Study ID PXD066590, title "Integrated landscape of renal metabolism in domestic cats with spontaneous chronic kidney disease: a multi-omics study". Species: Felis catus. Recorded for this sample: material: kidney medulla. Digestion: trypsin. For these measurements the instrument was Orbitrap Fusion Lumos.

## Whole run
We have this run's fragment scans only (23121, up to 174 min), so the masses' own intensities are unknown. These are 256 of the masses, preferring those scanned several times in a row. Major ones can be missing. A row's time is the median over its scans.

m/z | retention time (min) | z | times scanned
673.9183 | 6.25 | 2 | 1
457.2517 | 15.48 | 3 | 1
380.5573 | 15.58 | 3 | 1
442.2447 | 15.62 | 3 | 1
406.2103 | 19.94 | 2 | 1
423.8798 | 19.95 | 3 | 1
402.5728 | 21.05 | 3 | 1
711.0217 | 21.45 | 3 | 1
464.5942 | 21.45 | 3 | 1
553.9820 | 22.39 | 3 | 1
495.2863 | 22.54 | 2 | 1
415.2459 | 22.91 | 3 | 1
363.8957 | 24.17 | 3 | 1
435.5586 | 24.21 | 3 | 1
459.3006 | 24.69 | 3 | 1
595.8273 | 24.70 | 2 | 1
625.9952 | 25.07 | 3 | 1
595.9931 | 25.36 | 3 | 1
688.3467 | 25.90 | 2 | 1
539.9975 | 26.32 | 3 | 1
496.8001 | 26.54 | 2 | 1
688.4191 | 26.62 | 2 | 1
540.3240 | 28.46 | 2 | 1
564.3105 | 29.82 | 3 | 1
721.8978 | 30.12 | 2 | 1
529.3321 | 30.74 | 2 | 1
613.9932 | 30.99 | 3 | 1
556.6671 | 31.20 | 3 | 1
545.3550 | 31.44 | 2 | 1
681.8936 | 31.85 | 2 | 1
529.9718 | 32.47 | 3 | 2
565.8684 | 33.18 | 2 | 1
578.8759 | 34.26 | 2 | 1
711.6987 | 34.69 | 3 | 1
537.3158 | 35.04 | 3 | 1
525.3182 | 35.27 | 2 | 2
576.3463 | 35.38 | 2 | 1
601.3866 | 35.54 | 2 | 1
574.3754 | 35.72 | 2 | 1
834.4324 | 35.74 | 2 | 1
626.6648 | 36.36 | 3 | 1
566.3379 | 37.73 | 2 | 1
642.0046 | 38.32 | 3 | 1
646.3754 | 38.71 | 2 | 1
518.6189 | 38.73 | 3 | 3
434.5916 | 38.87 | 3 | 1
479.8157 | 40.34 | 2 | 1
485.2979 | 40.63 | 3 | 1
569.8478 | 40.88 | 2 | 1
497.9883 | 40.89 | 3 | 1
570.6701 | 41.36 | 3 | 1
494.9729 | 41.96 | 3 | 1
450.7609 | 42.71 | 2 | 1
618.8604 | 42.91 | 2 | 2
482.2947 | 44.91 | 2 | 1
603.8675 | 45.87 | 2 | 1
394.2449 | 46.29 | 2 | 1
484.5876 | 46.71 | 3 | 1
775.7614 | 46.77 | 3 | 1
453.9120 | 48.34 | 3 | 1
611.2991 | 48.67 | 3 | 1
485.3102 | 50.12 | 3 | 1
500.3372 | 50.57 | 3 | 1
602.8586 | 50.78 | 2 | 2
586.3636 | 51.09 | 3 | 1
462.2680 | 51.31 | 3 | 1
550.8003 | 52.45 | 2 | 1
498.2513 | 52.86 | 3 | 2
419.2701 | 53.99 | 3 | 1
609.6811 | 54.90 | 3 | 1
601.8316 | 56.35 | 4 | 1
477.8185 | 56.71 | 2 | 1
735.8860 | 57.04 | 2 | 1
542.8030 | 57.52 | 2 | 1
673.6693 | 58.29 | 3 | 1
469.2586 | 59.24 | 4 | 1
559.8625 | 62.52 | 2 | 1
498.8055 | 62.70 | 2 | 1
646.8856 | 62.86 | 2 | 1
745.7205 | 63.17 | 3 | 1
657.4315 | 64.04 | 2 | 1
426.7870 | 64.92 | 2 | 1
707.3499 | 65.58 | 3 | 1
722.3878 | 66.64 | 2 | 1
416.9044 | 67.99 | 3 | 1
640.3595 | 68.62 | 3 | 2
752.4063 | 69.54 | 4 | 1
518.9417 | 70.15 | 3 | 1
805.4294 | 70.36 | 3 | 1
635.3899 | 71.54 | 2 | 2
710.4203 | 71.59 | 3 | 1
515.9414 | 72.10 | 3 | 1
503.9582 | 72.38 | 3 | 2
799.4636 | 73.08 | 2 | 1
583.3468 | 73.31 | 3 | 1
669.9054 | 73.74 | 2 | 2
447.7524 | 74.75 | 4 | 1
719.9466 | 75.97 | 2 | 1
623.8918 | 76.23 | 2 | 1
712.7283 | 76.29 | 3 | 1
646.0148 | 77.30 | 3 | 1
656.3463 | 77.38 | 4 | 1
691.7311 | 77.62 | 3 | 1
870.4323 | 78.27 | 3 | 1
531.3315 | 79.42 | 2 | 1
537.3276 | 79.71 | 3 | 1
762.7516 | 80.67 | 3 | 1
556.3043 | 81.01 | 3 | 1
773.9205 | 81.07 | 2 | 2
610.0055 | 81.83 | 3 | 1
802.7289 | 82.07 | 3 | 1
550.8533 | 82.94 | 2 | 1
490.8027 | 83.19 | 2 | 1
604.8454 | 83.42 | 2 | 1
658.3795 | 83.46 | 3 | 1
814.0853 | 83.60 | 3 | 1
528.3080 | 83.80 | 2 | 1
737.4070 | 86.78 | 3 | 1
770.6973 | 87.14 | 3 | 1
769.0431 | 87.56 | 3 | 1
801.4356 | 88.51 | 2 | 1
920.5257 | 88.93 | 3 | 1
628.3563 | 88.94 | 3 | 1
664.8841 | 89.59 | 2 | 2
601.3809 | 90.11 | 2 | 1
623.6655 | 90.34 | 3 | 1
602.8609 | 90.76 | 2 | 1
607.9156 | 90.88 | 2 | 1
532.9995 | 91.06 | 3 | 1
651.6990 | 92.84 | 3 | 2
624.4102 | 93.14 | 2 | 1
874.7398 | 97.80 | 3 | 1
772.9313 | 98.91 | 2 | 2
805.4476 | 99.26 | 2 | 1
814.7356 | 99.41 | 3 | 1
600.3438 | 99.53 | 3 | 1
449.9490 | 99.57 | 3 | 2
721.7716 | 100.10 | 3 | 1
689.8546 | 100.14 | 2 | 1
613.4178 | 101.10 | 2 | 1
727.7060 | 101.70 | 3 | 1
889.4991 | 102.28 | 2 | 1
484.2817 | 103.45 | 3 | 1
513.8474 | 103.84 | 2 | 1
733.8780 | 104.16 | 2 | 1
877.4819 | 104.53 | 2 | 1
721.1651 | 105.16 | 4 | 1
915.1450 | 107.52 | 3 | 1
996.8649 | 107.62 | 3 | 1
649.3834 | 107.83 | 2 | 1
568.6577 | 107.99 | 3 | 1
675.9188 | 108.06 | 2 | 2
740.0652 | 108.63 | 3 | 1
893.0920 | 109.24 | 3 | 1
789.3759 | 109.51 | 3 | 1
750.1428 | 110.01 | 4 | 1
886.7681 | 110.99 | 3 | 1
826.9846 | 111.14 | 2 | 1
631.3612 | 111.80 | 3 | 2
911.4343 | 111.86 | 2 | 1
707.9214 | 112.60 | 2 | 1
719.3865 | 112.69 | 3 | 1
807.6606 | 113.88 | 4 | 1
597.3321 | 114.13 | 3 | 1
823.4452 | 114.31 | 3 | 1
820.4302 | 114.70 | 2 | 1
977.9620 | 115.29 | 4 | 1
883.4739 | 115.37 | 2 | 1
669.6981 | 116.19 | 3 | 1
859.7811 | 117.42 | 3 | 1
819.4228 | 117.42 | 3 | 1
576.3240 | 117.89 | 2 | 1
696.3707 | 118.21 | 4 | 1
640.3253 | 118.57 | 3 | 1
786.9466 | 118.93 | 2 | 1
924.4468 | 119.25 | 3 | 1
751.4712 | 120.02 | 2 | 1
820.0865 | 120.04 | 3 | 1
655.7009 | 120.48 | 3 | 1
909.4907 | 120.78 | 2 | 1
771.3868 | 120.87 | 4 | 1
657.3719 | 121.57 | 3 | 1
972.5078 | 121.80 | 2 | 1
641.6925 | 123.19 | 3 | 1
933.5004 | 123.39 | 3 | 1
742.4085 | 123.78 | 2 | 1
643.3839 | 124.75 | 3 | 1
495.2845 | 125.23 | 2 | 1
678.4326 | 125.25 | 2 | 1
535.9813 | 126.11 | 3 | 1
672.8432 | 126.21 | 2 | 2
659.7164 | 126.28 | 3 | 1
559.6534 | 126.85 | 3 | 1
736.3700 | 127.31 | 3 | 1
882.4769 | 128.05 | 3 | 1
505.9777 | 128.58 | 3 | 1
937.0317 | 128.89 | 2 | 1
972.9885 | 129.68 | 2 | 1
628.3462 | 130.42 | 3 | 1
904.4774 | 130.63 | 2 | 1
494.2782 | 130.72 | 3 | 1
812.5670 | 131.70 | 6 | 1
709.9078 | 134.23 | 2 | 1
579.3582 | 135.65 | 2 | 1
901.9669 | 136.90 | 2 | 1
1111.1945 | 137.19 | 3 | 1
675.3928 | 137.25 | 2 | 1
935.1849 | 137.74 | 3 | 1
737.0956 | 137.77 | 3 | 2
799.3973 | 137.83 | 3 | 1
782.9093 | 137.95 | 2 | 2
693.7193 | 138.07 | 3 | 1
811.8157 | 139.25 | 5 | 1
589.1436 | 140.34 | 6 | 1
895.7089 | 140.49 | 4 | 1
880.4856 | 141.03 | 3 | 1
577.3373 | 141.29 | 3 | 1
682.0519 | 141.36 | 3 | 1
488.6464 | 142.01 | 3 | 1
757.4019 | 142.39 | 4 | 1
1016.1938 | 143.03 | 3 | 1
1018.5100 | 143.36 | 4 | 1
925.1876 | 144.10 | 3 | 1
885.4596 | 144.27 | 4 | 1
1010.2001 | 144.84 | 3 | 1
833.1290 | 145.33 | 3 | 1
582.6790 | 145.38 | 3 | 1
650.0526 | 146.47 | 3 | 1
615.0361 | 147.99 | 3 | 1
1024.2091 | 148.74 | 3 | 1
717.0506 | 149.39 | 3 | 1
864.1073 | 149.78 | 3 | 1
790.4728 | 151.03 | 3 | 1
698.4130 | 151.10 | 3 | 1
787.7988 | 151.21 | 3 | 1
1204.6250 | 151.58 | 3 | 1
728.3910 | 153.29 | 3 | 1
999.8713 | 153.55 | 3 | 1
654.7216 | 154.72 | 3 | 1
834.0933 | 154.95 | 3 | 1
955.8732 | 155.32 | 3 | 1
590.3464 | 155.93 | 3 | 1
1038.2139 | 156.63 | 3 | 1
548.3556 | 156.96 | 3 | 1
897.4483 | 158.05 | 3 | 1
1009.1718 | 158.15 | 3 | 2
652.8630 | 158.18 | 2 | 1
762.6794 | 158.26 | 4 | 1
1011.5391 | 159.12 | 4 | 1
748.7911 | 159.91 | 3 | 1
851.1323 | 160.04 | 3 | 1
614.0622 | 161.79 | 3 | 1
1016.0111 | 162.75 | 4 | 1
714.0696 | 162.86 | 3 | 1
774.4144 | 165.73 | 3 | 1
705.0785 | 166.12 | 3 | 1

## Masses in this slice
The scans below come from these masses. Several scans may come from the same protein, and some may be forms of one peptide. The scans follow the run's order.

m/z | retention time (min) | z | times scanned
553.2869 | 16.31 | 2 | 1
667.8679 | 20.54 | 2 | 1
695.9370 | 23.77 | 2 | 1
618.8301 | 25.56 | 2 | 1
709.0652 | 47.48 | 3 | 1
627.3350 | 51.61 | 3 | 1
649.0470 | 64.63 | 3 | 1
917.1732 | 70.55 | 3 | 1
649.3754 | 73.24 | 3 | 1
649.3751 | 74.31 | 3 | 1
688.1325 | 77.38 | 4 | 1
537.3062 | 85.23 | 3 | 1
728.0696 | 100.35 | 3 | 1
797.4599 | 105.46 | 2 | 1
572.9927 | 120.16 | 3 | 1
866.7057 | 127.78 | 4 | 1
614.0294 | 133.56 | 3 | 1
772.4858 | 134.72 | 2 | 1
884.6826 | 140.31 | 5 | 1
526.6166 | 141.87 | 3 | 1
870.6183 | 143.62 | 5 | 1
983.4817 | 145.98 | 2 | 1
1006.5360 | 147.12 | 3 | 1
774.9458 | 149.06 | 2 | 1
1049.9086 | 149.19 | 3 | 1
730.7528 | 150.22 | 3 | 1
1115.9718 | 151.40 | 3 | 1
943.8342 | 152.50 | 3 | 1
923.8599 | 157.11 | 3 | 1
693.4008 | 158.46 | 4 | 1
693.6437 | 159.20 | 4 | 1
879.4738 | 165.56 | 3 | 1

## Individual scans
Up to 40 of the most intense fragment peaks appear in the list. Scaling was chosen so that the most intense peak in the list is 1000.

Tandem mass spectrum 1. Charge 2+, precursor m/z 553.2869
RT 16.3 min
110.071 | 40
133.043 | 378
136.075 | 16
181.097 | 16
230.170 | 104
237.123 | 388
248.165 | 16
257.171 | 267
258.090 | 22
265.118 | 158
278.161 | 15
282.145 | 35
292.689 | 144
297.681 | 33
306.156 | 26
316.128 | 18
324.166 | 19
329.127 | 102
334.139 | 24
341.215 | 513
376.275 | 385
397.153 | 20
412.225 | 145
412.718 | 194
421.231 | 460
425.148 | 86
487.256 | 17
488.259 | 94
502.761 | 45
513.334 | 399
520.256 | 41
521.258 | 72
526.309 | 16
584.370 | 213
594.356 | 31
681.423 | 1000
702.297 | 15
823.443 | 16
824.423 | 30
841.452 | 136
Suggested sequence: TYC[Carbamidomethyl]PAHK[TMT6plex] [99%]
Protein: Fatty acid synthase (FASN, A0ABI7YDG3)
Annotated peaks: immonium H 110.071 | immonium C(cam) 133.043 | immonium Y 136.075 | whole tag 230.170 | a2 237.123 | internal-C[Carbamidomethyl]P 258.090 | b2 265.118 | internal-PAH 306.156 | internal-C[Carbamidomethyl]PA 329.127 | y4++ 341.215 | y1 376.275 | a3 397.153 | y5-NH3++ 412.718 | y5++ 421.231 | b3 425.148 | y6++ 502.761 | y2 513.334 | y3 584.370 | y4 681.423 | y5-NH3 824.423 | y5 841.452

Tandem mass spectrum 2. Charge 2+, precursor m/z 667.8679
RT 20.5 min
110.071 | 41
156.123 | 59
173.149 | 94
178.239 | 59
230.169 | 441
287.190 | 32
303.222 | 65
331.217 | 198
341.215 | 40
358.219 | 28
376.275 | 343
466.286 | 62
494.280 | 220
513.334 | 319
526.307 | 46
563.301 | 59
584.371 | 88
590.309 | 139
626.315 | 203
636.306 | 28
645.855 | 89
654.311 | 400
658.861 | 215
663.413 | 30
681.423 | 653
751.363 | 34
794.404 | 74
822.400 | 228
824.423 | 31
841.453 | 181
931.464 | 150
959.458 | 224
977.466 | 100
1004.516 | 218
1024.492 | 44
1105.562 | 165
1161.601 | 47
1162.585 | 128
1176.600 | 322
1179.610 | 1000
Against scan 1, the neutral mass is about 229.16 Da heavier. Recurring here: scan 1's y1, y2, y3, y4, y4++ and y5. Moved by the same mass: scan 1's b2 to 494.280, b3 to 654.311.
Suggested sequence: [TMT6plex]-TYC[Carbamidomethyl]PAHK[TMT6plex] [99%]
Protein: Fatty acid synthase (FASN, A0ABI7YDG3)
Annotated peaks: immonium H 110.071 | whole tag 230.169 | a1 303.222 | b1 331.217 | y4++ 341.215 | y1 376.275 | a2 466.286 | b2 494.280 | y2 513.334 | y3 584.371 | a3 626.315 | b3-H2O 636.306 | b3 654.311 | prec-H2O++ 658.861 | y4-H2O 663.413 | y4 681.423 | b4 751.363 | a5 794.404 | b5 822.400 | y5-NH3 824.423 | y5 841.453 | a6 931.464 | b6 959.458 | y6 1004.516

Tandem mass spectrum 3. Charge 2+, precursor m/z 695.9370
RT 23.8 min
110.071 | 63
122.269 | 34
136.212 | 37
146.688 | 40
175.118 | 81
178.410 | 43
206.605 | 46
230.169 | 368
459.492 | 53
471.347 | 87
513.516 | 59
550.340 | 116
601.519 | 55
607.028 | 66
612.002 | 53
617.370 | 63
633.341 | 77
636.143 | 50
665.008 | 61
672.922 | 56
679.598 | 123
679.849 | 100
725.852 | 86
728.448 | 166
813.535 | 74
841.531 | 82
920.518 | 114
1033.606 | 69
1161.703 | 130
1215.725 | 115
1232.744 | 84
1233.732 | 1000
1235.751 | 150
Suggested sequence: K[TMT6plex]LQELSSK[TMT6plex] [50%]; alternatively [TMT6plex]-KLQELSSK[TMT6plex] [10%]
Protein: Fatty acid synthase (FASN, A0ABI7YDG3), if the peptide is right
Annotated peaks (top candidate): whole tag 230.169 | b2 471.347 | y3 550.340 | b4 728.448 | a5 813.535 | b5 841.531 | y6 920.518 | y7 1033.606

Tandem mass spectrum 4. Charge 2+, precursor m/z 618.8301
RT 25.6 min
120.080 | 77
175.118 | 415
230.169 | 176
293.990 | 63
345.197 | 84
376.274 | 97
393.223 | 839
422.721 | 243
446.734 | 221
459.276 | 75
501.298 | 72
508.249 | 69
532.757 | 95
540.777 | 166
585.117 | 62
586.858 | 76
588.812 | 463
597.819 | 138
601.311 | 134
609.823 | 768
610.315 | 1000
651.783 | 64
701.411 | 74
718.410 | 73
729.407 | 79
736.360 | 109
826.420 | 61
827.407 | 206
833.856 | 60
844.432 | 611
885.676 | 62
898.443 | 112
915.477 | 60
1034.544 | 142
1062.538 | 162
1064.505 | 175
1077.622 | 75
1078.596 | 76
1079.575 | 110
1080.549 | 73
Suggested sequence: [TMT6plex]-DRVEDAFR [99%]
Protein: Fatty acid synthase (FASN, A0ABI7YDG3)
Annotated peaks: immonium F 120.080 | y1 175.118 | whole tag 230.169 | b1 345.197 | y3 393.223 | b5++ 422.721 | y7++ 446.734 | b2 501.298 | y4 508.249 | prec-H2O++ 609.823 | prec-NH3++ 610.315 | a4 701.411 | b4 729.407 | y6 736.360 | b5-H2O 826.420 | b5-NH3 827.407 | b5 844.432 | b6-NH3 898.443 | b6 915.477 | a7 1034.544 | b7 1062.538

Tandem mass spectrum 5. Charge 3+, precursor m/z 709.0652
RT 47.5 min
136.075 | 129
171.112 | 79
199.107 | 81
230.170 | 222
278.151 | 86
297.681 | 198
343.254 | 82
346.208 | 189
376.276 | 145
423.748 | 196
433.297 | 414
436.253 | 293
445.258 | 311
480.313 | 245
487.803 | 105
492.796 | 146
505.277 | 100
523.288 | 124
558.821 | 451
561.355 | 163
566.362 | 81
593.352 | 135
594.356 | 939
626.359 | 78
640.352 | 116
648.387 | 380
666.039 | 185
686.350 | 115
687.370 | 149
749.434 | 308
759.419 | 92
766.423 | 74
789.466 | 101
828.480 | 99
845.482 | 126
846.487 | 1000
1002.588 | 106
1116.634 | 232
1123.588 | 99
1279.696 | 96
Suggested sequence: [TMT6plex]-LHNPPTINYPTSQGK[TMT6plex] [99%]
Protein: Aminotransferase class I/classII large domain-containing protein (AADAT, A0ABI7WUM6)
Annotated peaks: immonium Y 136.075 | internal-PT-CO 171.112 | internal-PT 199.107 | whole tag 230.170 | b3++ 297.681 | b1 343.254 | b4++ 346.208 | y1 376.276 | y6++ 423.748 | y2 433.297 | b6-H2O++ 436.253 | b6++ 445.258 | b2 480.313 | b7-H2O++ 492.796 | y7++ 505.277 | internal-PPTIN 523.288 | b8++ 558.821 | y3 561.355 | a3 566.362 | b3 594.356 | b9++ 640.352 | y4 648.387 | internal-PPTINY 686.350 | y5 749.434 | y12++ 766.423 | y6-H2O 828.480 | y6 846.487 | b7 1002.588 | b8 1116.634 | y8 1123.588 | b9 1279.696

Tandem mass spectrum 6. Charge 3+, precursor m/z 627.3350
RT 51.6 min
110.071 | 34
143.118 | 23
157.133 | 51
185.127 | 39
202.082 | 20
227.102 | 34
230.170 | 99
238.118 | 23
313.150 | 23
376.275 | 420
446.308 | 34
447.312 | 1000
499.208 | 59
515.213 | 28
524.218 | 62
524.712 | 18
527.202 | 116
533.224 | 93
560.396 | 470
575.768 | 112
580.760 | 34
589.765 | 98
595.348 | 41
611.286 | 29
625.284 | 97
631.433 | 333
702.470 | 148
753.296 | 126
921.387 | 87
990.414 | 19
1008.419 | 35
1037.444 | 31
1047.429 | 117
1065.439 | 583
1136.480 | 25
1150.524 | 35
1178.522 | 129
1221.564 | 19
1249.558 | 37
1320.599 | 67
Suggested sequence: SNMGHPEPASGLAALAK[TMT6plex] [99%]
Protein: Fatty acid synthase (FASN, A0ABI7YDG3)
Annotated peaks: immonium H 110.071 | internal-LA-CO 157.133 | internal-LA 185.127 | b2 202.082 | internal-PE 227.102 | whole tag 230.170 | internal-PASG 313.150 | y1 376.275 | y2 447.312 | a5 499.208 | b11-H2O++ 524.218 | b11-NH3++ 524.712 | b5 527.202 | b11++ 533.224 | y3 560.396 | b12-H2O++ 580.760 | b12++ 589.765 | b13++ 625.284 | y4 631.433 | y5 702.470 | b7 753.296 | b9 921.387 | b10-H2O 990.414 | b10 1008.419 | a11 1037.444 | b11-H2O 1047.429 | b11 1065.439 | a12 1150.524 | b12 1178.522 | a13 1221.564 | b13 1249.558 | b14 1320.599

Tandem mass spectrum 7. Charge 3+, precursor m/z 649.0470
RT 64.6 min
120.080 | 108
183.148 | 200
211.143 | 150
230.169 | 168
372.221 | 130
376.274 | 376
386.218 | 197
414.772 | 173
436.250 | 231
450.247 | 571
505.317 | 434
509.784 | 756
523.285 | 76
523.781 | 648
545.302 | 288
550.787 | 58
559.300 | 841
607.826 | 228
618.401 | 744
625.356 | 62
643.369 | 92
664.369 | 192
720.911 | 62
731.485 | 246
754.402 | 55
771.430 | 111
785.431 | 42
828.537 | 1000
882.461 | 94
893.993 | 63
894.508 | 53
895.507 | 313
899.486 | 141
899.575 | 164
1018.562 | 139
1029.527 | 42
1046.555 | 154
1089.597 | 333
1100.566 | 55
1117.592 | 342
Suggested sequence: [TMT6plex]-RQQEQFAPILEK[TMT6plex] [99%]
Protein: Fatty acid synthase (FASN, A0ABI7YDG3)
Annotated peaks: immonium F 120.080 | internal-PI-CO 183.148 | internal-PI 211.143 | whole tag 230.169 | y1 376.274 | b4++ 386.218 | y5++ 414.772 | b5++ 450.247 | y2 505.317 | b6++ 523.781 | b7-NH3++ 550.787 | b7++ 559.300 | b8++ 607.826 | y3 618.401 | b3-NH3 625.356 | prec-NH3+++ 643.369 | b9++ 664.369 | b10++ 720.911 | y4 731.485 | b4-NH3 754.402 | b4 771.430 | b11++ 785.431 | y5 828.537 | b5-NH3 882.461 | b5 899.486 | y6 899.575 | a6 1018.562 | b6-NH3 1029.527 | b6 1046.555 | a7 1089.597 | b7-NH3 1100.566 | b7 1117.592

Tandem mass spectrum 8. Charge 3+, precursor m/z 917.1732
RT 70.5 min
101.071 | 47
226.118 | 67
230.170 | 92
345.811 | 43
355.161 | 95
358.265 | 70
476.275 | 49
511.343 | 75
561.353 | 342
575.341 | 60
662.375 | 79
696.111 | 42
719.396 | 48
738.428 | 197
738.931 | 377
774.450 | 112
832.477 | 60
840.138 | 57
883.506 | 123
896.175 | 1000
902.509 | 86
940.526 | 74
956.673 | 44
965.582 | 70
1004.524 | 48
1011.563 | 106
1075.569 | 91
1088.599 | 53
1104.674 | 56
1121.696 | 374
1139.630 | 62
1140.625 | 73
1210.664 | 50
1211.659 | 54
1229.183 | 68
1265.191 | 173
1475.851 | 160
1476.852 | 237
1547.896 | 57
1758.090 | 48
Suggested sequence: [TMT6plex]-M[Oxidation]VVSGLDGAQAPQEPPK[TMT6plex]QGLPR [90%]
Protein: Fatty acid synthase (FASN, A0ABI7YDG3)
Annotated peaks: immonium Q 101.071 | whole tag 230.170 | internal-PQE 355.161 | b2 476.275 | b3-CH4SO 511.343 | y8++ 561.353 | b3 575.341 | b4 662.375 | b5 719.396 | y11++ 738.428 | b6 832.477 | b7-CH4SO 883.506 | b8-CH4SO 940.526 | b8 1004.524 | b9-CH4SO 1011.563 | b9 1075.569 | y8-NH3 1104.674 | y8 1121.696 | b10-CH4SO 1139.630 | b10-CH4SO isotope 1140.625 | b11-CH4SO 1210.664 | b11-CH4SO isotope 1211.659 | y11 1475.851 | y11 isotope 1476.852

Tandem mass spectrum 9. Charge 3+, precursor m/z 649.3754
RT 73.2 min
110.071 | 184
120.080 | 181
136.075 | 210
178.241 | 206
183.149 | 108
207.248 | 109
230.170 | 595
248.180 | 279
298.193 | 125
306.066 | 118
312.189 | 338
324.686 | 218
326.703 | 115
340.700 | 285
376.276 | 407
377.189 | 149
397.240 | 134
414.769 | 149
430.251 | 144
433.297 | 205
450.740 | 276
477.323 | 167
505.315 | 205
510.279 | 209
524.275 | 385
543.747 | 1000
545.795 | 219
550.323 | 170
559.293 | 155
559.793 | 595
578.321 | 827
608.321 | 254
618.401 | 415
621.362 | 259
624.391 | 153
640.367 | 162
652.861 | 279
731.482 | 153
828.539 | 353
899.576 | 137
Suggested sequence: [TMT6plex]-RQ[Deamidated]QEQFAPILEK[TMT6plex] [50%]; alternatively [TMT6plex]-RQQ[Deamidated]EQFAPILEK[TMT6plex] [30%]; alternatively [TMT6plex]-RQQEQ[Deamidated]FAPILEK[TMT6plex] [20%]
Protein: Fatty acid synthase (FASN, A0ABI7YDG3)
Annotated peaks (top candidate): immonium F 120.080 | whole tag 230.170 | y1 376.276 | y5++ 414.769 | b5++ 450.740 | y2 505.315 | b6++ 524.275 | b7++ 559.793 | b8++ 608.321 | y3 618.401 | y4 731.482 | y5 828.539 | y6 899.576

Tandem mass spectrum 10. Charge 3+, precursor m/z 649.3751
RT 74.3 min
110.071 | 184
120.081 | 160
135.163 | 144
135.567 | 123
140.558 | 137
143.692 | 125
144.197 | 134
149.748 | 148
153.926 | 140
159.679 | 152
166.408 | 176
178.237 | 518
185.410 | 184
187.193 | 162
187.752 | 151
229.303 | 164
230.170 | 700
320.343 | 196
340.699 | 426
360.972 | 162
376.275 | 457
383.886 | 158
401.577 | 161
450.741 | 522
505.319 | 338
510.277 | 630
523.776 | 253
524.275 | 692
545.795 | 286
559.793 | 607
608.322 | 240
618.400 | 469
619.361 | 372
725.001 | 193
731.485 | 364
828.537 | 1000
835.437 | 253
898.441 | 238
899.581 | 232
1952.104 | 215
Suggested sequence: [TMT6plex]-RQ[Deamidated]QEQFAPILEK[TMT6plex] [50%]; alternatively [TMT6plex]-RQQ[Deamidated]EQFAPILEK[TMT6plex] [30%]; alternatively [TMT6plex]-RQQEQ[Deamidated]FAPILEK[TMT6plex] [20%]
Protein: Fatty acid synthase (FASN, A0ABI7YDG3)
Annotated peaks (top candidate): immonium F 120.081 | whole tag 230.170 | y1 376.275 | b5++ 450.741 | y2 505.319 | b6++ 524.275 | b7++ 559.793 | b8++ 608.322 | y3 618.400 | y4 731.485 | y5 828.537 | y6 899.581

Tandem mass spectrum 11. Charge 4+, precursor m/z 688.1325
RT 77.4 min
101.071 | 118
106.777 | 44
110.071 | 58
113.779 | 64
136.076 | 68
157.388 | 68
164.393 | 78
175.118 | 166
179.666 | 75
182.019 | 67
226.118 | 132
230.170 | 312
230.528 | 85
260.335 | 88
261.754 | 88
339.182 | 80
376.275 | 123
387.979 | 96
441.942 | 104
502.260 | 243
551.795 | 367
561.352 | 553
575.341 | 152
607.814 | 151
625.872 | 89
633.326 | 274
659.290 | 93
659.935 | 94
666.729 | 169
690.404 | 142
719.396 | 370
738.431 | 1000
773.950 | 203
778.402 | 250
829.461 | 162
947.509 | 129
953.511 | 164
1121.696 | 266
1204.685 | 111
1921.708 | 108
The same neutral mass as scan 8, at another charge, but 7 min later. The peaks in common include scan 8's b3, b5, y8, y8++ and y11++.
Suggested sequence: [TMT6plex]-M[Oxidation]VVSGLDGAQAPQEPPK[TMT6plex]QGLPR [90%]
Protein: Fatty acid synthase (FASN, A0ABI7YDG3)
Annotated peaks: immonium Q 101.071 | y1 175.118 | internal-PQ 226.118 | whole tag 230.170 | y8++ 561.352 | b3 575.341 | y9++ 625.872 | b5 719.396 | y11++ 738.431 | y12++ 773.950 | y13-NH3++ 829.461 | b7 947.509 | y8 1121.696

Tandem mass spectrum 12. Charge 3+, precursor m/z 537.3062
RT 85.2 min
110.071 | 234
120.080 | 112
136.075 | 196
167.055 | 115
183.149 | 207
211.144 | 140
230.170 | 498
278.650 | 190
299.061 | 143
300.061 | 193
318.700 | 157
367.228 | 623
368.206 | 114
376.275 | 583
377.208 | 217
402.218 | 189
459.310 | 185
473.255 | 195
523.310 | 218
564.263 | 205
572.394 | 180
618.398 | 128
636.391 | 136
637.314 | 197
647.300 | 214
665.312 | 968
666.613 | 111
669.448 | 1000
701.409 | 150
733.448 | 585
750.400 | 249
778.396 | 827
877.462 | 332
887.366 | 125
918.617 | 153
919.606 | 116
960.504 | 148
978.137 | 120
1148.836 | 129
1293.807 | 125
Suggested sequence: [TMT6plex]-SSC[Carbamidomethyl]TIVPLM[Oxidation]K[TMT6plex] [99%]
Protein: Fatty acid synthase (FASN, A0ABI7YDG3)
Annotated peaks: internal-PL-CO 183.149 | internal-PL 211.144 | whole tag 230.170 | y3++ 318.700 | y4++ 367.228 | y1 376.275 | y2-CH4SO 459.310 | y2 523.310 | b3 564.263 | y3-CH4SO 572.394 | y3 636.391 | a4 637.314 | b4-H2O 647.300 | b4 665.312 | y4-CH4SO 669.448 | y4 733.448 | a5 750.400 | b5 778.396 | b6 877.462

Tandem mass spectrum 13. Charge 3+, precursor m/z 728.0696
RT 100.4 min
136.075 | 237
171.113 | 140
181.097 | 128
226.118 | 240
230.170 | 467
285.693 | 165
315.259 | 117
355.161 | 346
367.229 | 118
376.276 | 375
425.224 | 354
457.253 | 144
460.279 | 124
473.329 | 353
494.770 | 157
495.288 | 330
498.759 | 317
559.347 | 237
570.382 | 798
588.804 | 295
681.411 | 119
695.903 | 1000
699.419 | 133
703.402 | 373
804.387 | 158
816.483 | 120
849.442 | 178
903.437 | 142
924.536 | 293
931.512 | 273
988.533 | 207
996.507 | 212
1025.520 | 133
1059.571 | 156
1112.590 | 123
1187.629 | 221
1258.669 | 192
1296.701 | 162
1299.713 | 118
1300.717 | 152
Suggested sequence: [TMT6plex]-MVVSGLDGAQAPQEPPK[TMT6plex] [99%]
Protein: Fatty acid synthase (FASN, A0ABI7YDG3)
Annotated peaks: internal-GL 171.113 | internal-PQ 226.118 | whole tag 230.170 | y3++ 285.693 | internal-PQE 355.161 | y1 376.276 | b2 460.279 | y2 473.329 | b3 559.347 | y3 570.382 | y4-H2O 681.411 | y4 699.419 | b5 703.402 | b6 816.483 | y6 924.536 | b7 931.512 | b8 988.533 | b9 1059.571 | b10 1187.629 | b11 1258.669

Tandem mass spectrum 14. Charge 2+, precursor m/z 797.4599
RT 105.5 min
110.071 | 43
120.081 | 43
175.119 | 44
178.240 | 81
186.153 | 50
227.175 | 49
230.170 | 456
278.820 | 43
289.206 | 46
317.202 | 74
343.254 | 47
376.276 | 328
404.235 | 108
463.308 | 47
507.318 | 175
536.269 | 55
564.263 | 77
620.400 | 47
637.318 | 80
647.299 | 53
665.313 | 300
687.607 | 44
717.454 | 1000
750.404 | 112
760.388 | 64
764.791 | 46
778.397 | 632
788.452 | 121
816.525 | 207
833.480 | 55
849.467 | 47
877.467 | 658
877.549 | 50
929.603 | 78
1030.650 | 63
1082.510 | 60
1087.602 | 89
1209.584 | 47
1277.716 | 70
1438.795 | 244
Relative to scan 12, the neutral mass is about 15.99 Da lighter. Shared peaks include that scan's b3, b4, b5, b6 and y1. Shifted by that mass: scan 12's y2 to 507.318, y3 to 620.400, y4 to 717.454.
Suggested sequence: [TMT6plex]-SSC[Carbamidomethyl]TIVPLMK[TMT6plex] [99%]
Protein: Fatty acid synthase (FASN, A0ABI7YDG3)
Annotated peaks: whole tag 230.170 | a1 289.206 | b1 317.202 | y1 376.276 | b2 404.235 | y2 507.318 | a3 536.269 | b3 564.263 | y3 620.400 | a4 637.318 | b4-H2O 647.299 | b4 665.313 | y4 717.454 | a5 750.404 | b5-H2O 760.388 | b5 778.397 | prec-H2O++ 788.452 | y5 816.525 | a6 849.467 | b6 877.467 | y6 929.603 | y7 1030.650 | b8 1087.602 | y9 1277.716

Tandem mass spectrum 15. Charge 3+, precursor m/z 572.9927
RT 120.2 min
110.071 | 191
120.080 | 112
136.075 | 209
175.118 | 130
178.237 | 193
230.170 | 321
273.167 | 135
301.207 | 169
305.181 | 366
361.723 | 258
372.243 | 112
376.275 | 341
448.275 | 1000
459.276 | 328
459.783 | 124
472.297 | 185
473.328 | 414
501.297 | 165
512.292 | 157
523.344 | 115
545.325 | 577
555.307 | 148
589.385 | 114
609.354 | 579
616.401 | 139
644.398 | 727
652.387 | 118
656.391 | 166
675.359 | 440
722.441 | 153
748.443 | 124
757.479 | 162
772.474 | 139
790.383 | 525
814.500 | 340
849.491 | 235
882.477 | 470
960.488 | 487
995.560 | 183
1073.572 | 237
Suggested sequence: [TMT6plex]-AFPVLGIDYTHVR [99%]
Protein: Sodium/hydrogen exchanger (SLC9A1, A0ABI7YWM6)
Annotated peaks: immonium H 110.071 | immonium F 120.080 | immonium Y 136.075 | y1 175.118 | whole tag 230.170 | b1 301.207 | b2 448.275 | y4 512.292 | b3 545.325 | a4 616.401 | b4 644.398 | y5 675.359 | b5 757.479 | y6 790.383 | b6 814.500 | y8 960.488 | y9 1073.572

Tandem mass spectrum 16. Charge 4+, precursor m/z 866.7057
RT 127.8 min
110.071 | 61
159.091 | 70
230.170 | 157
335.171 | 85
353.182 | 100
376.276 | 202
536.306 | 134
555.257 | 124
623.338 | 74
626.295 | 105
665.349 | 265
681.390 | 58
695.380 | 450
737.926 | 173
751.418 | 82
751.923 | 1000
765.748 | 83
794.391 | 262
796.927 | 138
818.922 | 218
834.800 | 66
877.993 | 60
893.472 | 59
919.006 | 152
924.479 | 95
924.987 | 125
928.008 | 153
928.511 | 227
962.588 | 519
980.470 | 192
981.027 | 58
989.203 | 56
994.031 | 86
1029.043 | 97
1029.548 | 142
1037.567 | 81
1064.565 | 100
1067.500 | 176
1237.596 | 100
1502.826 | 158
Suggested sequence: [TMT6plex]-GQC[Carbamidomethyl]IK[TMT6plex]ETNIPPGTMAAVGLSWEEC[Carbamidomethyl]K[TMT6plex] [99%]
Protein: Fatty acid synthase (FASN, A0ABI7YDG3)
Annotated peaks: immonium W 159.091 | whole tag 230.170 | internal-PPGT 353.182 | y1 376.276 | y2 536.306 | internal-PPGTMA 555.257 | y3 665.349 | b8++ 695.380 | b9++ 751.923 | y4 794.391 | b13-H2O++ 919.006 | b13++ 928.008 | b13++ isotope 928.511 | y5 980.470 | b15++ 1029.043 | b15++ isotope 1029.548 | b16++ 1064.565 | y6 1067.500 | y8 1237.596 | b9 1502.826

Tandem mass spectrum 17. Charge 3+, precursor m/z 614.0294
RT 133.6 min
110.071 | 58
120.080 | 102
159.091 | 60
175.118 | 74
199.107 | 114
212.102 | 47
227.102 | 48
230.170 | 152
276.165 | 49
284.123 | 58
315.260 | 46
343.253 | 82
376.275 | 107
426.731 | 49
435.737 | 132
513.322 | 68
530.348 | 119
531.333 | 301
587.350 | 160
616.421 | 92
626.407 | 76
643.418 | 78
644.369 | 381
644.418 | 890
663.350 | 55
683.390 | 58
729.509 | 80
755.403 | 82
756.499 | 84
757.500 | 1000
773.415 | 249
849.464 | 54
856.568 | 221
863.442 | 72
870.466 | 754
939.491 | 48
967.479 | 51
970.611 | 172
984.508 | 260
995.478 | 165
Suggested sequence: [TMT6plex]-LSTLLVNPEGPTLTR [99%]
Protein: Fatty acid synthase (FASN, A0ABI7YDG3)
Annotated peaks: y1 175.118 | internal-PT 199.107 | internal-NP 212.102 | internal-PE 227.102 | whole tag 230.170 | y2 276.165 | internal-PEG 284.123 | a1 315.260 | b1 343.253 | y8-H2O++ 426.731 | y8++ 435.737 | b3-H2O 513.322 | b3 531.333 | y5 587.350 | a4 616.421 | b4-H2O 626.407 | y6 644.369 | b4 644.418 | a5 729.509 | y7-H2O 755.403 | b5 757.500 | y7 773.415 | b6 856.568 | y8 870.466 | y9-NH3 967.479 | b7 970.611 | y9 984.508

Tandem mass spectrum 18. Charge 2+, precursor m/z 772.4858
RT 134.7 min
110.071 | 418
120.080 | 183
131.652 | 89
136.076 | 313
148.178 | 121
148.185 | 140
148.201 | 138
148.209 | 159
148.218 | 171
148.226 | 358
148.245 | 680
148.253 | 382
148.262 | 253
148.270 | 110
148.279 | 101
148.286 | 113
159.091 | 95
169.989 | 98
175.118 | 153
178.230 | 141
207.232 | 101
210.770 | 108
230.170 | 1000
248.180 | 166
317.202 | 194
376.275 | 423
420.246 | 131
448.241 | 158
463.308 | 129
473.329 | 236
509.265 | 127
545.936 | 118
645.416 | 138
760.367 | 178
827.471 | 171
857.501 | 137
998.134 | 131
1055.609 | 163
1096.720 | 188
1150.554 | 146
Suggested sequence: [TMT6plex]-SMPVLANIIK[TMT6plex] [90%]
Protein: phenylalanine 4-monooxygenase (PAH, A0ABI7Y1B0)
Annotated peaks: whole tag 230.170 | b1 317.202 | y1 376.275 | a2 420.246 | b2 448.241 | b8 1055.609 | y8 1096.720

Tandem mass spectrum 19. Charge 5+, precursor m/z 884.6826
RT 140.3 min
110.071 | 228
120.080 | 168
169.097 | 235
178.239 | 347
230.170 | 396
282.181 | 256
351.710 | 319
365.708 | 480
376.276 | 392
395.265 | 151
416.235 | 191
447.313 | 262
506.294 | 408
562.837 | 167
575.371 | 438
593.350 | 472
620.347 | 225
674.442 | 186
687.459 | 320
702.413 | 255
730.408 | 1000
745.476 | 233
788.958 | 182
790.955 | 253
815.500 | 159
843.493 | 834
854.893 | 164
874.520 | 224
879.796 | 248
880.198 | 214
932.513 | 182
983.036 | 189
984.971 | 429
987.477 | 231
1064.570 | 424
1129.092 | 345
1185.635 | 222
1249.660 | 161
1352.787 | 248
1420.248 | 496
Suggested sequence: [TMT6plex]-LYSHIPALLNTQPMLQLEYTATDRHPQALEAVQAK[TMT6plex] [99%]
Protein: Fatty acid synthase (FASN, A0ABI7YDG3)
Annotated peaks: immonium H 110.071 | internal-PA 169.097 | whole tag 230.170 | internal-IPA 282.181 | b4++ 365.708 | y1 376.276 | internal-IPAL 395.265 | y2 447.313 | b7++ 506.294 | b8++ 562.837 | y3 575.371 | b3 593.350 | y4 674.442 | a4 702.413 | b4 730.408 | y5 745.476 | y12++ 788.958 | b12++ 790.955 | a5 815.500 | b5 843.493 | y6 874.520 | y15++ 932.513 | y16++ 983.036 | y17++ 1064.570 | y18++ 1129.092 | y19++ 1185.635 | y20++ 1249.660 | y23++ 1420.248

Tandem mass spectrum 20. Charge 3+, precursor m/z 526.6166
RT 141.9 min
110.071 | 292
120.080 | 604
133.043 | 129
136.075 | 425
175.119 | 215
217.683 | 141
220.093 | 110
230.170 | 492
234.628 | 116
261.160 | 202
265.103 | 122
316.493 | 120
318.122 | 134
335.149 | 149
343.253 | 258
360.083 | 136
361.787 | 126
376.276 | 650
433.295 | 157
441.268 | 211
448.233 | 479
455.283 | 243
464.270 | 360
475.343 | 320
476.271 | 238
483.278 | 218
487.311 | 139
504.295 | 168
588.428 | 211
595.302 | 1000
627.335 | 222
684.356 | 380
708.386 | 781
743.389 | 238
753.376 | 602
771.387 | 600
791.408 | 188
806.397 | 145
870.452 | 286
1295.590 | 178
Suggested sequence: [TMT6plex]-SFYGSVLFLC[Carbamidomethyl]R [99%]
Protein: Fatty acid synthase (FASN, A0ABI7YDG3)
Annotated peaks: immonium F 120.080 | immonium C(cam) 133.043 | immonium Y 136.075 | y1 175.119 | whole tag 230.170 | internal-LF 261.160 | y2-NH3 318.122 | y2 335.149 | y3 448.233 | b2 464.270 | y4 595.302 | b3 627.335 | b4 684.356 | y5 708.386 | a5 743.389 | b5-H2O 753.376 | b5 771.387 | b6 870.452

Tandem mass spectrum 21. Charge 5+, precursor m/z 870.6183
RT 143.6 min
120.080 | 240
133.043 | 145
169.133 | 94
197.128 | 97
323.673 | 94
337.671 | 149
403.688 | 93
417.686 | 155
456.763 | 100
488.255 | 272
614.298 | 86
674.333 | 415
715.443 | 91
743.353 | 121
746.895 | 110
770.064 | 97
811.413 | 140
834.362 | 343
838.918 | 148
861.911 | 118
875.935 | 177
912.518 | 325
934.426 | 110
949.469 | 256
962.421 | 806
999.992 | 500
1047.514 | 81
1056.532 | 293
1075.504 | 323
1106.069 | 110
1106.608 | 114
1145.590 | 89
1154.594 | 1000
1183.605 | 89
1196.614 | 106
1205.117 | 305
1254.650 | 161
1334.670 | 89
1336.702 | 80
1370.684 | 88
Suggested sequence: [TMT6plex]-EEWC[Carbamidomethyl]QIFDGTDAC[Carbamidomethyl]VTPVLTFEEVTQHDHNK[TMT6plex]ER [99%]
Protein: Alpha-methylacyl-CoA racemase (SLC45A2, A0ABI7Y157)
Annotated peaks: immonium F 120.080 | immonium C(cam) 133.043 | internal-PV-CO 169.133 | internal-PV 197.128 | y5++ 456.763 | b2 488.255 | b3 674.333 | y10++ 746.895 | y17+++ 770.064 | y11++ 811.413 | b4 834.362 | y12++ 875.935 | y5 912.518 | a5 934.426 | y13++ 949.469 | b5 962.421 | y14++ 999.992 | a6 1047.514 | y15++ 1056.532 | b6 1075.504 | y16++ 1106.069 | y17-H2O++ 1145.590 | y17++ 1154.594 | y18-NH3++ 1196.614 | y18++ 1205.117 | y19++ 1254.650 | y20++ 1334.670

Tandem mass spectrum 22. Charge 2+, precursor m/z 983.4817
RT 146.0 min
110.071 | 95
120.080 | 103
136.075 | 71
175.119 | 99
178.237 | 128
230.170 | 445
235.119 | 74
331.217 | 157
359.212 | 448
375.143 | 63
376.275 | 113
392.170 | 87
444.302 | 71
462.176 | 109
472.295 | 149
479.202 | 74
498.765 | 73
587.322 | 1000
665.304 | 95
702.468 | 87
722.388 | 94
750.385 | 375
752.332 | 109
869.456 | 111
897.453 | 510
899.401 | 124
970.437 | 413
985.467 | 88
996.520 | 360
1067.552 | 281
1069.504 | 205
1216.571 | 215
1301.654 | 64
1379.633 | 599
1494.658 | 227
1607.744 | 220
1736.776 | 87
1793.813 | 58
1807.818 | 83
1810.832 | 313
Suggested sequence: [TMT6plex]-ELDYFVAFSSVSC[Carbamidomethyl]GR [99%]
Protein: Fatty acid synthase (FASN, A0ABI7YDG3)
Annotated peaks: immonium F 120.080 | immonium Y 136.075 | y1 175.119 | whole tag 230.170 | a1 331.217 | b1 359.212 | y3-NH3 375.143 | y3 392.170 | a2 444.302 | y4-NH3 462.176 | b2 472.295 | y4 479.202 | b3 587.322 | y6 665.304 | a4 722.388 | b4 750.385 | y7 752.332 | a5 869.456 | b5 897.453 | y8 899.401 | y9 970.437 | b6 996.520 | b7 1067.552 | y10 1069.504 | y11 1216.571 | b9 1301.654 | y12 1379.633 | y13 1494.658 | y14 1607.744

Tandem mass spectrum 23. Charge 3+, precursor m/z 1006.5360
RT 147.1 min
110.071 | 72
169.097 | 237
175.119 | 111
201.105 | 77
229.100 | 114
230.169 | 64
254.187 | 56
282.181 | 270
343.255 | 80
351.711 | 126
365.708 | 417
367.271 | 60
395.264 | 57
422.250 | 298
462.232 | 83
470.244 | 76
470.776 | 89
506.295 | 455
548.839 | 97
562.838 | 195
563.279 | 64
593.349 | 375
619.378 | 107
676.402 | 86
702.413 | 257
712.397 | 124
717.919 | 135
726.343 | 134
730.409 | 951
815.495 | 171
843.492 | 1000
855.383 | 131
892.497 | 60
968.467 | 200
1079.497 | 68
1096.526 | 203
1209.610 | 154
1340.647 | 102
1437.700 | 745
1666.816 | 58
Compared with scan 19, this peptide measures about 1401.79 Da lighter. The peaks in common include scan 19's b3, b4, b4++, b5, b7++ and b8++.
Suggested sequence: [TMT6plex]-LYSHIPALLNTQPMLQLEYTATDR [99%]
Protein: Fatty acid synthase (FASN, A0ABI7YDG3)
Annotated peaks: immonium H 110.071 | internal-PA 169.097 | y1 175.119 | internal-PM-CO 201.105 | internal-PM 229.100 | whole tag 230.169 | internal-IPA 282.181 | b1 343.255 | b4++ 365.708 | internal-IPAL 395.264 | b5++ 422.250 | y4 462.232 | internal-QPML 470.244 | b6++ 470.776 | b7++ 506.295 | b8++ 562.838 | y5 563.279 | b3 593.349 | b9++ 619.378 | b10++ 676.402 | a4 702.413 | b4-H2O 712.397 | b11-H2O++ 717.919 | y6 726.343 | b4 730.409 | a5 815.495 | b5 843.492 | y7 855.383 | y8 968.467 | y9-NH3 1079.497 | y9 1096.526 | y10 1209.610 | y11 1340.647 | y12 1437.700 | y14 1666.816

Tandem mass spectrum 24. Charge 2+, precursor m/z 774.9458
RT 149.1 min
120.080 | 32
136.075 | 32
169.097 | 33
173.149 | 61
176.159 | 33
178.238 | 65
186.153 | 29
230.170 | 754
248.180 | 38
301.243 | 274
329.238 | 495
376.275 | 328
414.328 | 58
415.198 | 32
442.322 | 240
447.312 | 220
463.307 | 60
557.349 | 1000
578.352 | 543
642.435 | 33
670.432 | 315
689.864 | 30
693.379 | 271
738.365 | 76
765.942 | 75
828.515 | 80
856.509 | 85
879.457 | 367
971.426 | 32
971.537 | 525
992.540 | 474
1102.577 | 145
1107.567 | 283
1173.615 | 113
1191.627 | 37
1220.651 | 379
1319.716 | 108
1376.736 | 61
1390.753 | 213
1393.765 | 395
Suggested sequence: [TMT6plex]-VIDLWDMAK[TMT6plex] [99%]
Protein: LDL receptor related protein associated protein 1 (LRPAP1, A0ABI7ZB08)
Annotated peaks: whole tag 230.170 | a1 301.243 | b1 329.238 | y1 376.275 | a2 414.328 | internal-DLW 415.198 | b2 442.322 | y2 447.312 | b3 557.349 | y3 578.352 | a4 642.435 | b4 670.432 | y4 693.379 | prec-H2O++ 765.942 | a5 828.515 | b5 856.509 | y5 879.457 | b6 971.537 | y6 992.540 | b7 1102.577 | y7 1107.567 | b8 1173.615 | y8 1220.651

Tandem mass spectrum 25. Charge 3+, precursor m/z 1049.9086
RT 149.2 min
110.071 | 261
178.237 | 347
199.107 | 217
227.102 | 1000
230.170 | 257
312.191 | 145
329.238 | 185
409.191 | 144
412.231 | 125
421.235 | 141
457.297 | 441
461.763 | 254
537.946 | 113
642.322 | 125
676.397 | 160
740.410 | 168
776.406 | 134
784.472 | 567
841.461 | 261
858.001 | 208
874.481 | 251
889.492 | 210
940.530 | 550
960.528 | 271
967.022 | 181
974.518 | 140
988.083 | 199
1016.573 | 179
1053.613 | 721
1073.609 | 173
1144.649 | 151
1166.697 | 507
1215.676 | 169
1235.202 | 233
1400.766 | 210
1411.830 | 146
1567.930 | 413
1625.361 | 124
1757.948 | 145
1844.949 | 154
Suggested sequence: [TMT6plex]-VQPGETVLIHSGSGGVGQAAIAIALSLGC[Carbamidomethyl]R [99%]
Protein: Fatty acid synthase (FASN, A0ABI7YDG3)
Annotated peaks: immonium H 110.071 | whole tag 230.170 | b1 329.238 | b2 457.297 | b5 740.410 | y7 776.406 | b6 841.461 | b16++ 874.481 | y8 889.492 | b7 940.530 | y9 960.528 | b18++ 967.022 | b8 1053.613 | y10 1073.609 | y11 1144.649 | b9 1166.697 | y12 1215.676 | y14 1400.766 | y20 1844.949

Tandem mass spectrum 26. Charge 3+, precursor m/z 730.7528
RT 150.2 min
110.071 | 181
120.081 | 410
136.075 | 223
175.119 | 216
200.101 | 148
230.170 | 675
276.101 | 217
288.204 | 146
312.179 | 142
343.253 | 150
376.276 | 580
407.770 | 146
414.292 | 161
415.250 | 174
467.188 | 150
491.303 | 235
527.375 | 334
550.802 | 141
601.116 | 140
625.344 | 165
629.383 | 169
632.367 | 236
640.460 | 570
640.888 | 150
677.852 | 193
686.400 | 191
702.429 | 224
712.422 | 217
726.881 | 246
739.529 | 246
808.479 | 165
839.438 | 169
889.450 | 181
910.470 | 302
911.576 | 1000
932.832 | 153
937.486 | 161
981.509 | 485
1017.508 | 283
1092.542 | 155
Suggested sequence: [TMT6plex]-ALLLVGDVAQAADVAIEHR [98%]
Protein: Vacuolar protein sorting-associated protein 16 homolog (VPS16, A0ABI8A607)
Annotated peaks: immonium H 110.071 | y1 175.119 | whole tag 230.170 | y2 312.179 | b2 414.292 | b3 527.375 | y5 625.344 | b4 640.460 | b5 739.529 | y7 839.438 | y8 910.470 | b7 911.576 | y9 981.509 | y10-NH3 1092.542

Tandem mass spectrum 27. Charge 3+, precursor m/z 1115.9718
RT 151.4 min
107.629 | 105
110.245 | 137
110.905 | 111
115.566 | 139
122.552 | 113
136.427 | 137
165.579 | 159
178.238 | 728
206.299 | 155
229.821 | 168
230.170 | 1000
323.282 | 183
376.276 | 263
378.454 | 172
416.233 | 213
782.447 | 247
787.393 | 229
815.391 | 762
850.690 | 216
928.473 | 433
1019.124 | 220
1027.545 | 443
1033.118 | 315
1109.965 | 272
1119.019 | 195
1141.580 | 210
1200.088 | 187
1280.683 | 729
Suggested sequence: [TMT6plex]-GEC[Carbamidomethyl]PAAIVGGLNLLLK[TMT6plex]PNTSVQFMK[TMT6plex] via the M+1 peak [90%]
Protein: Fatty acid synthase (FASN, A0ABI7YDG3)
Annotated peaks: whole tag 230.170 | y1 376.276 | b2 416.233 | y4 782.447 | a6 787.393 | b6 815.391 | b7 928.473 | b8 1027.545 | b16++ 1033.118 | prec-NH3+++ 1109.965 | b10 1141.580 | y9 1280.683

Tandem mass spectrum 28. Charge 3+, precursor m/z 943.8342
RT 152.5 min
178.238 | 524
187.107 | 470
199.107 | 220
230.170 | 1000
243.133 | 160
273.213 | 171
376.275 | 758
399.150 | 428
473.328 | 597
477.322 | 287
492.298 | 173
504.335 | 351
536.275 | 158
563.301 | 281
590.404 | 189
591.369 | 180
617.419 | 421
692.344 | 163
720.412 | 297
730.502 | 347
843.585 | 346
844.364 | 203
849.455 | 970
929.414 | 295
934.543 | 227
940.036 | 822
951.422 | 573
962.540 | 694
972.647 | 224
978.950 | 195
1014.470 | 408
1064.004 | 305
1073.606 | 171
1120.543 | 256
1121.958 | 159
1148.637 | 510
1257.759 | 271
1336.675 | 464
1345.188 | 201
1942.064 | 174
Suggested sequence: [TMT6plex]-AFDESGDGYC[Carbamidomethyl]RAEAVVAVLLTK[TMT6plex] [99%]
Protein: Fatty acid synthase (FASN, A0ABI7YDG3)
Annotated peaks: whole tag 230.170 | a1 273.213 | y1 376.275 | y2 477.322 | b3 563.301 | y3 590.404 | b4 692.344 | b13++ 844.364 | b15++ 929.414 | y15++ 940.036 | b7 951.422 | b16++ 978.950 | b17++ 1014.470 | b18++ 1064.004 | b19++ 1120.543

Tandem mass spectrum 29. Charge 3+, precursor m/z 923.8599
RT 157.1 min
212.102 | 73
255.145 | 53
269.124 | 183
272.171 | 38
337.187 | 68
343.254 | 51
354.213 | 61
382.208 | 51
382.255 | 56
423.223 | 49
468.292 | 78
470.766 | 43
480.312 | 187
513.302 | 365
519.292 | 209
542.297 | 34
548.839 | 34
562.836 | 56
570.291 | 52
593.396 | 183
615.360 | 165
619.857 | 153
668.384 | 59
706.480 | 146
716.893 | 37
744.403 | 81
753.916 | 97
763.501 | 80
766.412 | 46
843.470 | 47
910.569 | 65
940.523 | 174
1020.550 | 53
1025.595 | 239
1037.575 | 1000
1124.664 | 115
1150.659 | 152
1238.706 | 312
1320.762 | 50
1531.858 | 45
Suggested sequence: [TMT6plex]-LHLLGFDVNPNGLLPPVEFPVPR [99%]
Protein: Fatty acid synthase (FASN, A0ABI7YDG3)
Annotated peaks: internal-NP 212.102 | y2-NH3 255.145 | internal-PNG 269.124 | y2 272.171 | b1 343.254 | y3-NH3 354.213 | internal-PNGL 382.208 | b5++ 382.255 | internal-PPVE 423.223 | y4 468.292 | y8++ 470.766 | b2 480.312 | b7++ 513.302 | y9++ 519.292 | b8++ 562.836 | internal-PPVEF 570.291 | b3 593.396 | y5 615.360 | b9++ 619.857 | b10++ 668.384 | b4 706.480 | b11-NH3++ 716.893 | y6 744.403 | b12++ 753.916 | b5 763.501 | y7 843.470 | b6 910.569 | y8 940.523 | y9-NH3 1020.550 | b7 1025.595 | y9 1037.575 | b8 1124.664 | y10 1150.659 | b9 1238.706 | y12 1320.762 | y14 1531.858

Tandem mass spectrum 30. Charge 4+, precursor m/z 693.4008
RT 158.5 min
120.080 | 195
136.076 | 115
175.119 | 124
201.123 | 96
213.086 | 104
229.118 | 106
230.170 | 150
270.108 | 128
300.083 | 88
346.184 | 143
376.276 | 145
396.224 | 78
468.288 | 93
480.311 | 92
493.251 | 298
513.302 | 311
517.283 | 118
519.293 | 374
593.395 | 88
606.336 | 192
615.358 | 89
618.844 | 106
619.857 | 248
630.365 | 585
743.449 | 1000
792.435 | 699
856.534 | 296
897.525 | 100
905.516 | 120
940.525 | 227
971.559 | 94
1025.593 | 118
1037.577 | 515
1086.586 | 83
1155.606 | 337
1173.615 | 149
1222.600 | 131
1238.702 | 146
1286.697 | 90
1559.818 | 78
Suggested sequence: [TMT6plex]-LHLLGFDVNPNGLLPPVEFPVPR via the M+1 peak [85%]
Protein: Fatty acid synthase (FASN, A0ABI7YDG3)
Annotated peaks: immonium F 120.080 | y1 175.119 | whole tag 230.170 | y4 468.288 | b2 480.311 | b7++ 513.302 | y9++ 519.293 | b3 593.395 | y5 615.358 | b9++ 619.857 | y8 940.525 | b7 1025.593 | y9 1037.577 | b9 1238.702

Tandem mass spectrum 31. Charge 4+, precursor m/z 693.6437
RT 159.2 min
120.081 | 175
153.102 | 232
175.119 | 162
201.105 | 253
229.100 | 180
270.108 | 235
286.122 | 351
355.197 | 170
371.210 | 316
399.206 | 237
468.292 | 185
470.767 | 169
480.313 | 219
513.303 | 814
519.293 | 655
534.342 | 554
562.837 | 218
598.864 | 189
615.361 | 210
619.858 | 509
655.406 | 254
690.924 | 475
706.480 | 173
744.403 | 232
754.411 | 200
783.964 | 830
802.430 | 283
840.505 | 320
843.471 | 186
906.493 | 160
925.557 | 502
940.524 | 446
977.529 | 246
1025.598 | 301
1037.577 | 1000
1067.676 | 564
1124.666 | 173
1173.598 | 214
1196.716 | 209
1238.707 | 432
Suggested sequence: [TMT6plex]-LHLLGFDVNPN[Deamidated]GLLPPVEFPVPR via the M+1 peak [90%]
Protein: Fatty acid synthase (FASN, A0ABI7YDG3)
Annotated peaks: immonium F 120.081 | y1 175.119 | internal-PN[Deamidated]G 270.108 | y4 468.292 | y8++ 470.767 | b2 480.313 | b7++ 513.303 | y9++ 519.293 | b8++ 562.837 | y5 615.361 | b9++ 619.858 | b4 706.480 | y6 744.403 | b12++ 754.411 | b13-NH3++ 802.430 | y7 843.471 | y8 940.524 | b7 1025.598 | y9 1037.577 | b8 1124.666 | b9 1238.707

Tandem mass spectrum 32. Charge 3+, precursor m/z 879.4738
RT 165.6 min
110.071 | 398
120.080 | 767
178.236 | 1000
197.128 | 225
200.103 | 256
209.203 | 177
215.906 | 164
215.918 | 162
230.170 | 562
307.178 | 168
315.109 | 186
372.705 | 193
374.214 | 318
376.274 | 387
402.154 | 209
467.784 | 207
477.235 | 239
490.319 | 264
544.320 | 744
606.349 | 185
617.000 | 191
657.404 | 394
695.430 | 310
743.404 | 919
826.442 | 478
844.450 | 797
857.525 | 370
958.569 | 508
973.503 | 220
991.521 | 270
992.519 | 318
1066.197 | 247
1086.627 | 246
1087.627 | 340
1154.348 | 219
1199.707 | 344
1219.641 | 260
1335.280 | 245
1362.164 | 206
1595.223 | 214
Suggested sequence: [TMT6plex]-NNWVTFLDAM[Oxidation]LQTSILGLAQR [99%]
Protein: Fatty acid synthase (FASN, A0ABI7YDG3)
Annotated peaks: immonium F 120.080 | internal-AQ 200.103 | whole tag 230.170 | y3 374.214 | internal-TFLD 477.235 | y5 544.320 | y6 657.404 | b4 743.404 | b5-H2O 826.442 | b5 844.450 | y8 857.525 | y9 958.569 | b6-H2O 973.503 | b6 991.521 | b6 isotope 992.519 | y10 1086.627 | y11 1199.707 | b8 1219.641

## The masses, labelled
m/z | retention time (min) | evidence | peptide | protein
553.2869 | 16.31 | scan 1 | TYC[Carbamidomethyl]PAHK[TMT6plex] | FASN
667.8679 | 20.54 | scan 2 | [TMT6plex]-TYC[Carbamidomethyl]PAHK[TMT6plex] | FASN
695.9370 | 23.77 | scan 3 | K[TMT6plex]LQELSSK[TMT6plex] (uncertain) | FASN, if the peptide is right
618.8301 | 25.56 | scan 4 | [TMT6plex]-DRVEDAFR | FASN
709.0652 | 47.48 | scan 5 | [TMT6plex]-LHNPPTINYPTSQGK[TMT6plex] | AADAT
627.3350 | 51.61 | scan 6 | SNMGHPEPASGLAALAK[TMT6plex] | FASN
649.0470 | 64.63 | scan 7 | [TMT6plex]-RQQEQFAPILEK[TMT6plex] | FASN
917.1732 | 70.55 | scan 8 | [TMT6plex]-M[Oxidation]VVSGLDGAQAPQEPPK[TMT6plex]QGLPR | FASN
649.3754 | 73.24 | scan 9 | [TMT6plex]-RQ[Deamidated]QEQFAPILEK[TMT6plex] (site uncertain) | FASN
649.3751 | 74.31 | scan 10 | [TMT6plex]-RQ[Deamidated]QEQFAPILEK[TMT6plex] (site uncertain) | FASN
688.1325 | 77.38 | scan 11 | [TMT6plex]-M[Oxidation]VVSGLDGAQAPQEPPK[TMT6plex]QGLPR | FASN
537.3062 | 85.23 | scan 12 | [TMT6plex]-SSC[Carbamidomethyl]TIVPLM[Oxidation]K[TMT6plex] | FASN
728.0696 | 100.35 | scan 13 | [TMT6plex]-MVVSGLDGAQAPQEPPK[TMT6plex] | FASN
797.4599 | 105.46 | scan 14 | [TMT6plex]-SSC[Carbamidomethyl]TIVPLMK[TMT6plex] | FASN
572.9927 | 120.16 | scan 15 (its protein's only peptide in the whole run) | [TMT6plex]-AFPVLGIDYTHVR | SLC9A1 (rests on one peptide)
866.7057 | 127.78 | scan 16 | [TMT6plex]-GQC[Carbamidomethyl]IK[TMT6plex]ETNIPPGTMAAVGLSWEEC[Carbamidomethyl]K[TMT6plex] | FASN
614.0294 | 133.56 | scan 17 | [TMT6plex]-LSTLLVNPEGPTLTR | FASN
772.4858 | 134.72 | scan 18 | [TMT6plex]-SMPVLANIIK[TMT6plex] | PAH
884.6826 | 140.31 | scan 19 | [TMT6plex]-LYSHIPALLNTQPMLQLEYTATDRHPQALEAVQAK[TMT6plex] | FASN
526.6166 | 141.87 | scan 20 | [TMT6plex]-SFYGSVLFLC[Carbamidomethyl]R | FASN
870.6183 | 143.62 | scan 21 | [TMT6plex]-EEWC[Carbamidomethyl]QIFDGTDAC[Carbamidomethyl]VTPVLTFEEVTQHDHNK[TMT6plex]ER | SLC45A2
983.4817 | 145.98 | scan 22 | [TMT6plex]-ELDYFVAFSSVSC[Carbamidomethyl]GR | FASN
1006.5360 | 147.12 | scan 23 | [TMT6plex]-LYSHIPALLNTQPMLQLEYTATDR | FASN
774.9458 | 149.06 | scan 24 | [TMT6plex]-VIDLWDMAK[TMT6plex] | LRPAP1
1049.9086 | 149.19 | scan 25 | [TMT6plex]-VQPGETVLIHSGSGGVGQAAIAIALSLGC[Carbamidomethyl]R | FASN
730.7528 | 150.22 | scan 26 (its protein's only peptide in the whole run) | [TMT6plex]-ALLLVGDVAQAADVAIEHR | VPS16 (rests on one peptide)
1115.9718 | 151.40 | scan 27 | [TMT6plex]-GEC[Carbamidomethyl]PAAIVGGLNLLLK[TMT6plex]PNTSVQFMK[TMT6plex] via the M+1 peak | FASN
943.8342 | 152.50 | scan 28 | [TMT6plex]-AFDESGDGYC[Carbamidomethyl]RAEAVVAVLLTK[TMT6plex] | FASN
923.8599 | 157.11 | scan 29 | [TMT6plex]-LHLLGFDVNPNGLLPPVEFPVPR | FASN
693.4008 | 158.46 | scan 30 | [TMT6plex]-LHLLGFDVNPNGLLPPVEFPVPR via the M+1 peak | FASN
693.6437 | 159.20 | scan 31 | [TMT6plex]-LHLLGFDVNPN[Deamidated]GLLPPVEFPVPR via the M+1 peak | FASN
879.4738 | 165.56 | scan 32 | [TMT6plex]-NNWVTFLDAM[Oxidation]LQTSILGLAQR | FASN

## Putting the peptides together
- Scans 1, 2, 4, 6, 7, 8, 9, 10, 11, 12, 13, 14, 16, 17, 19, 20, 22, 23, 25, 27, 28, 29, 30, 31 and 32: 18 peptides of Fatty acid synthase (FASN, A0ABI7YDG3). These scans cover residues 331-355, 367-388, 480-496, 760-784, 930-939, 956-978, 1179-1199, 1260-1271, 1314-1335, 1407-1441, 1550-1560, 1820-1849, 1989-1996, 2034-2040, 2167-2181 and 2375-2389 of its 2668 residues. Scan 3 may belong here too.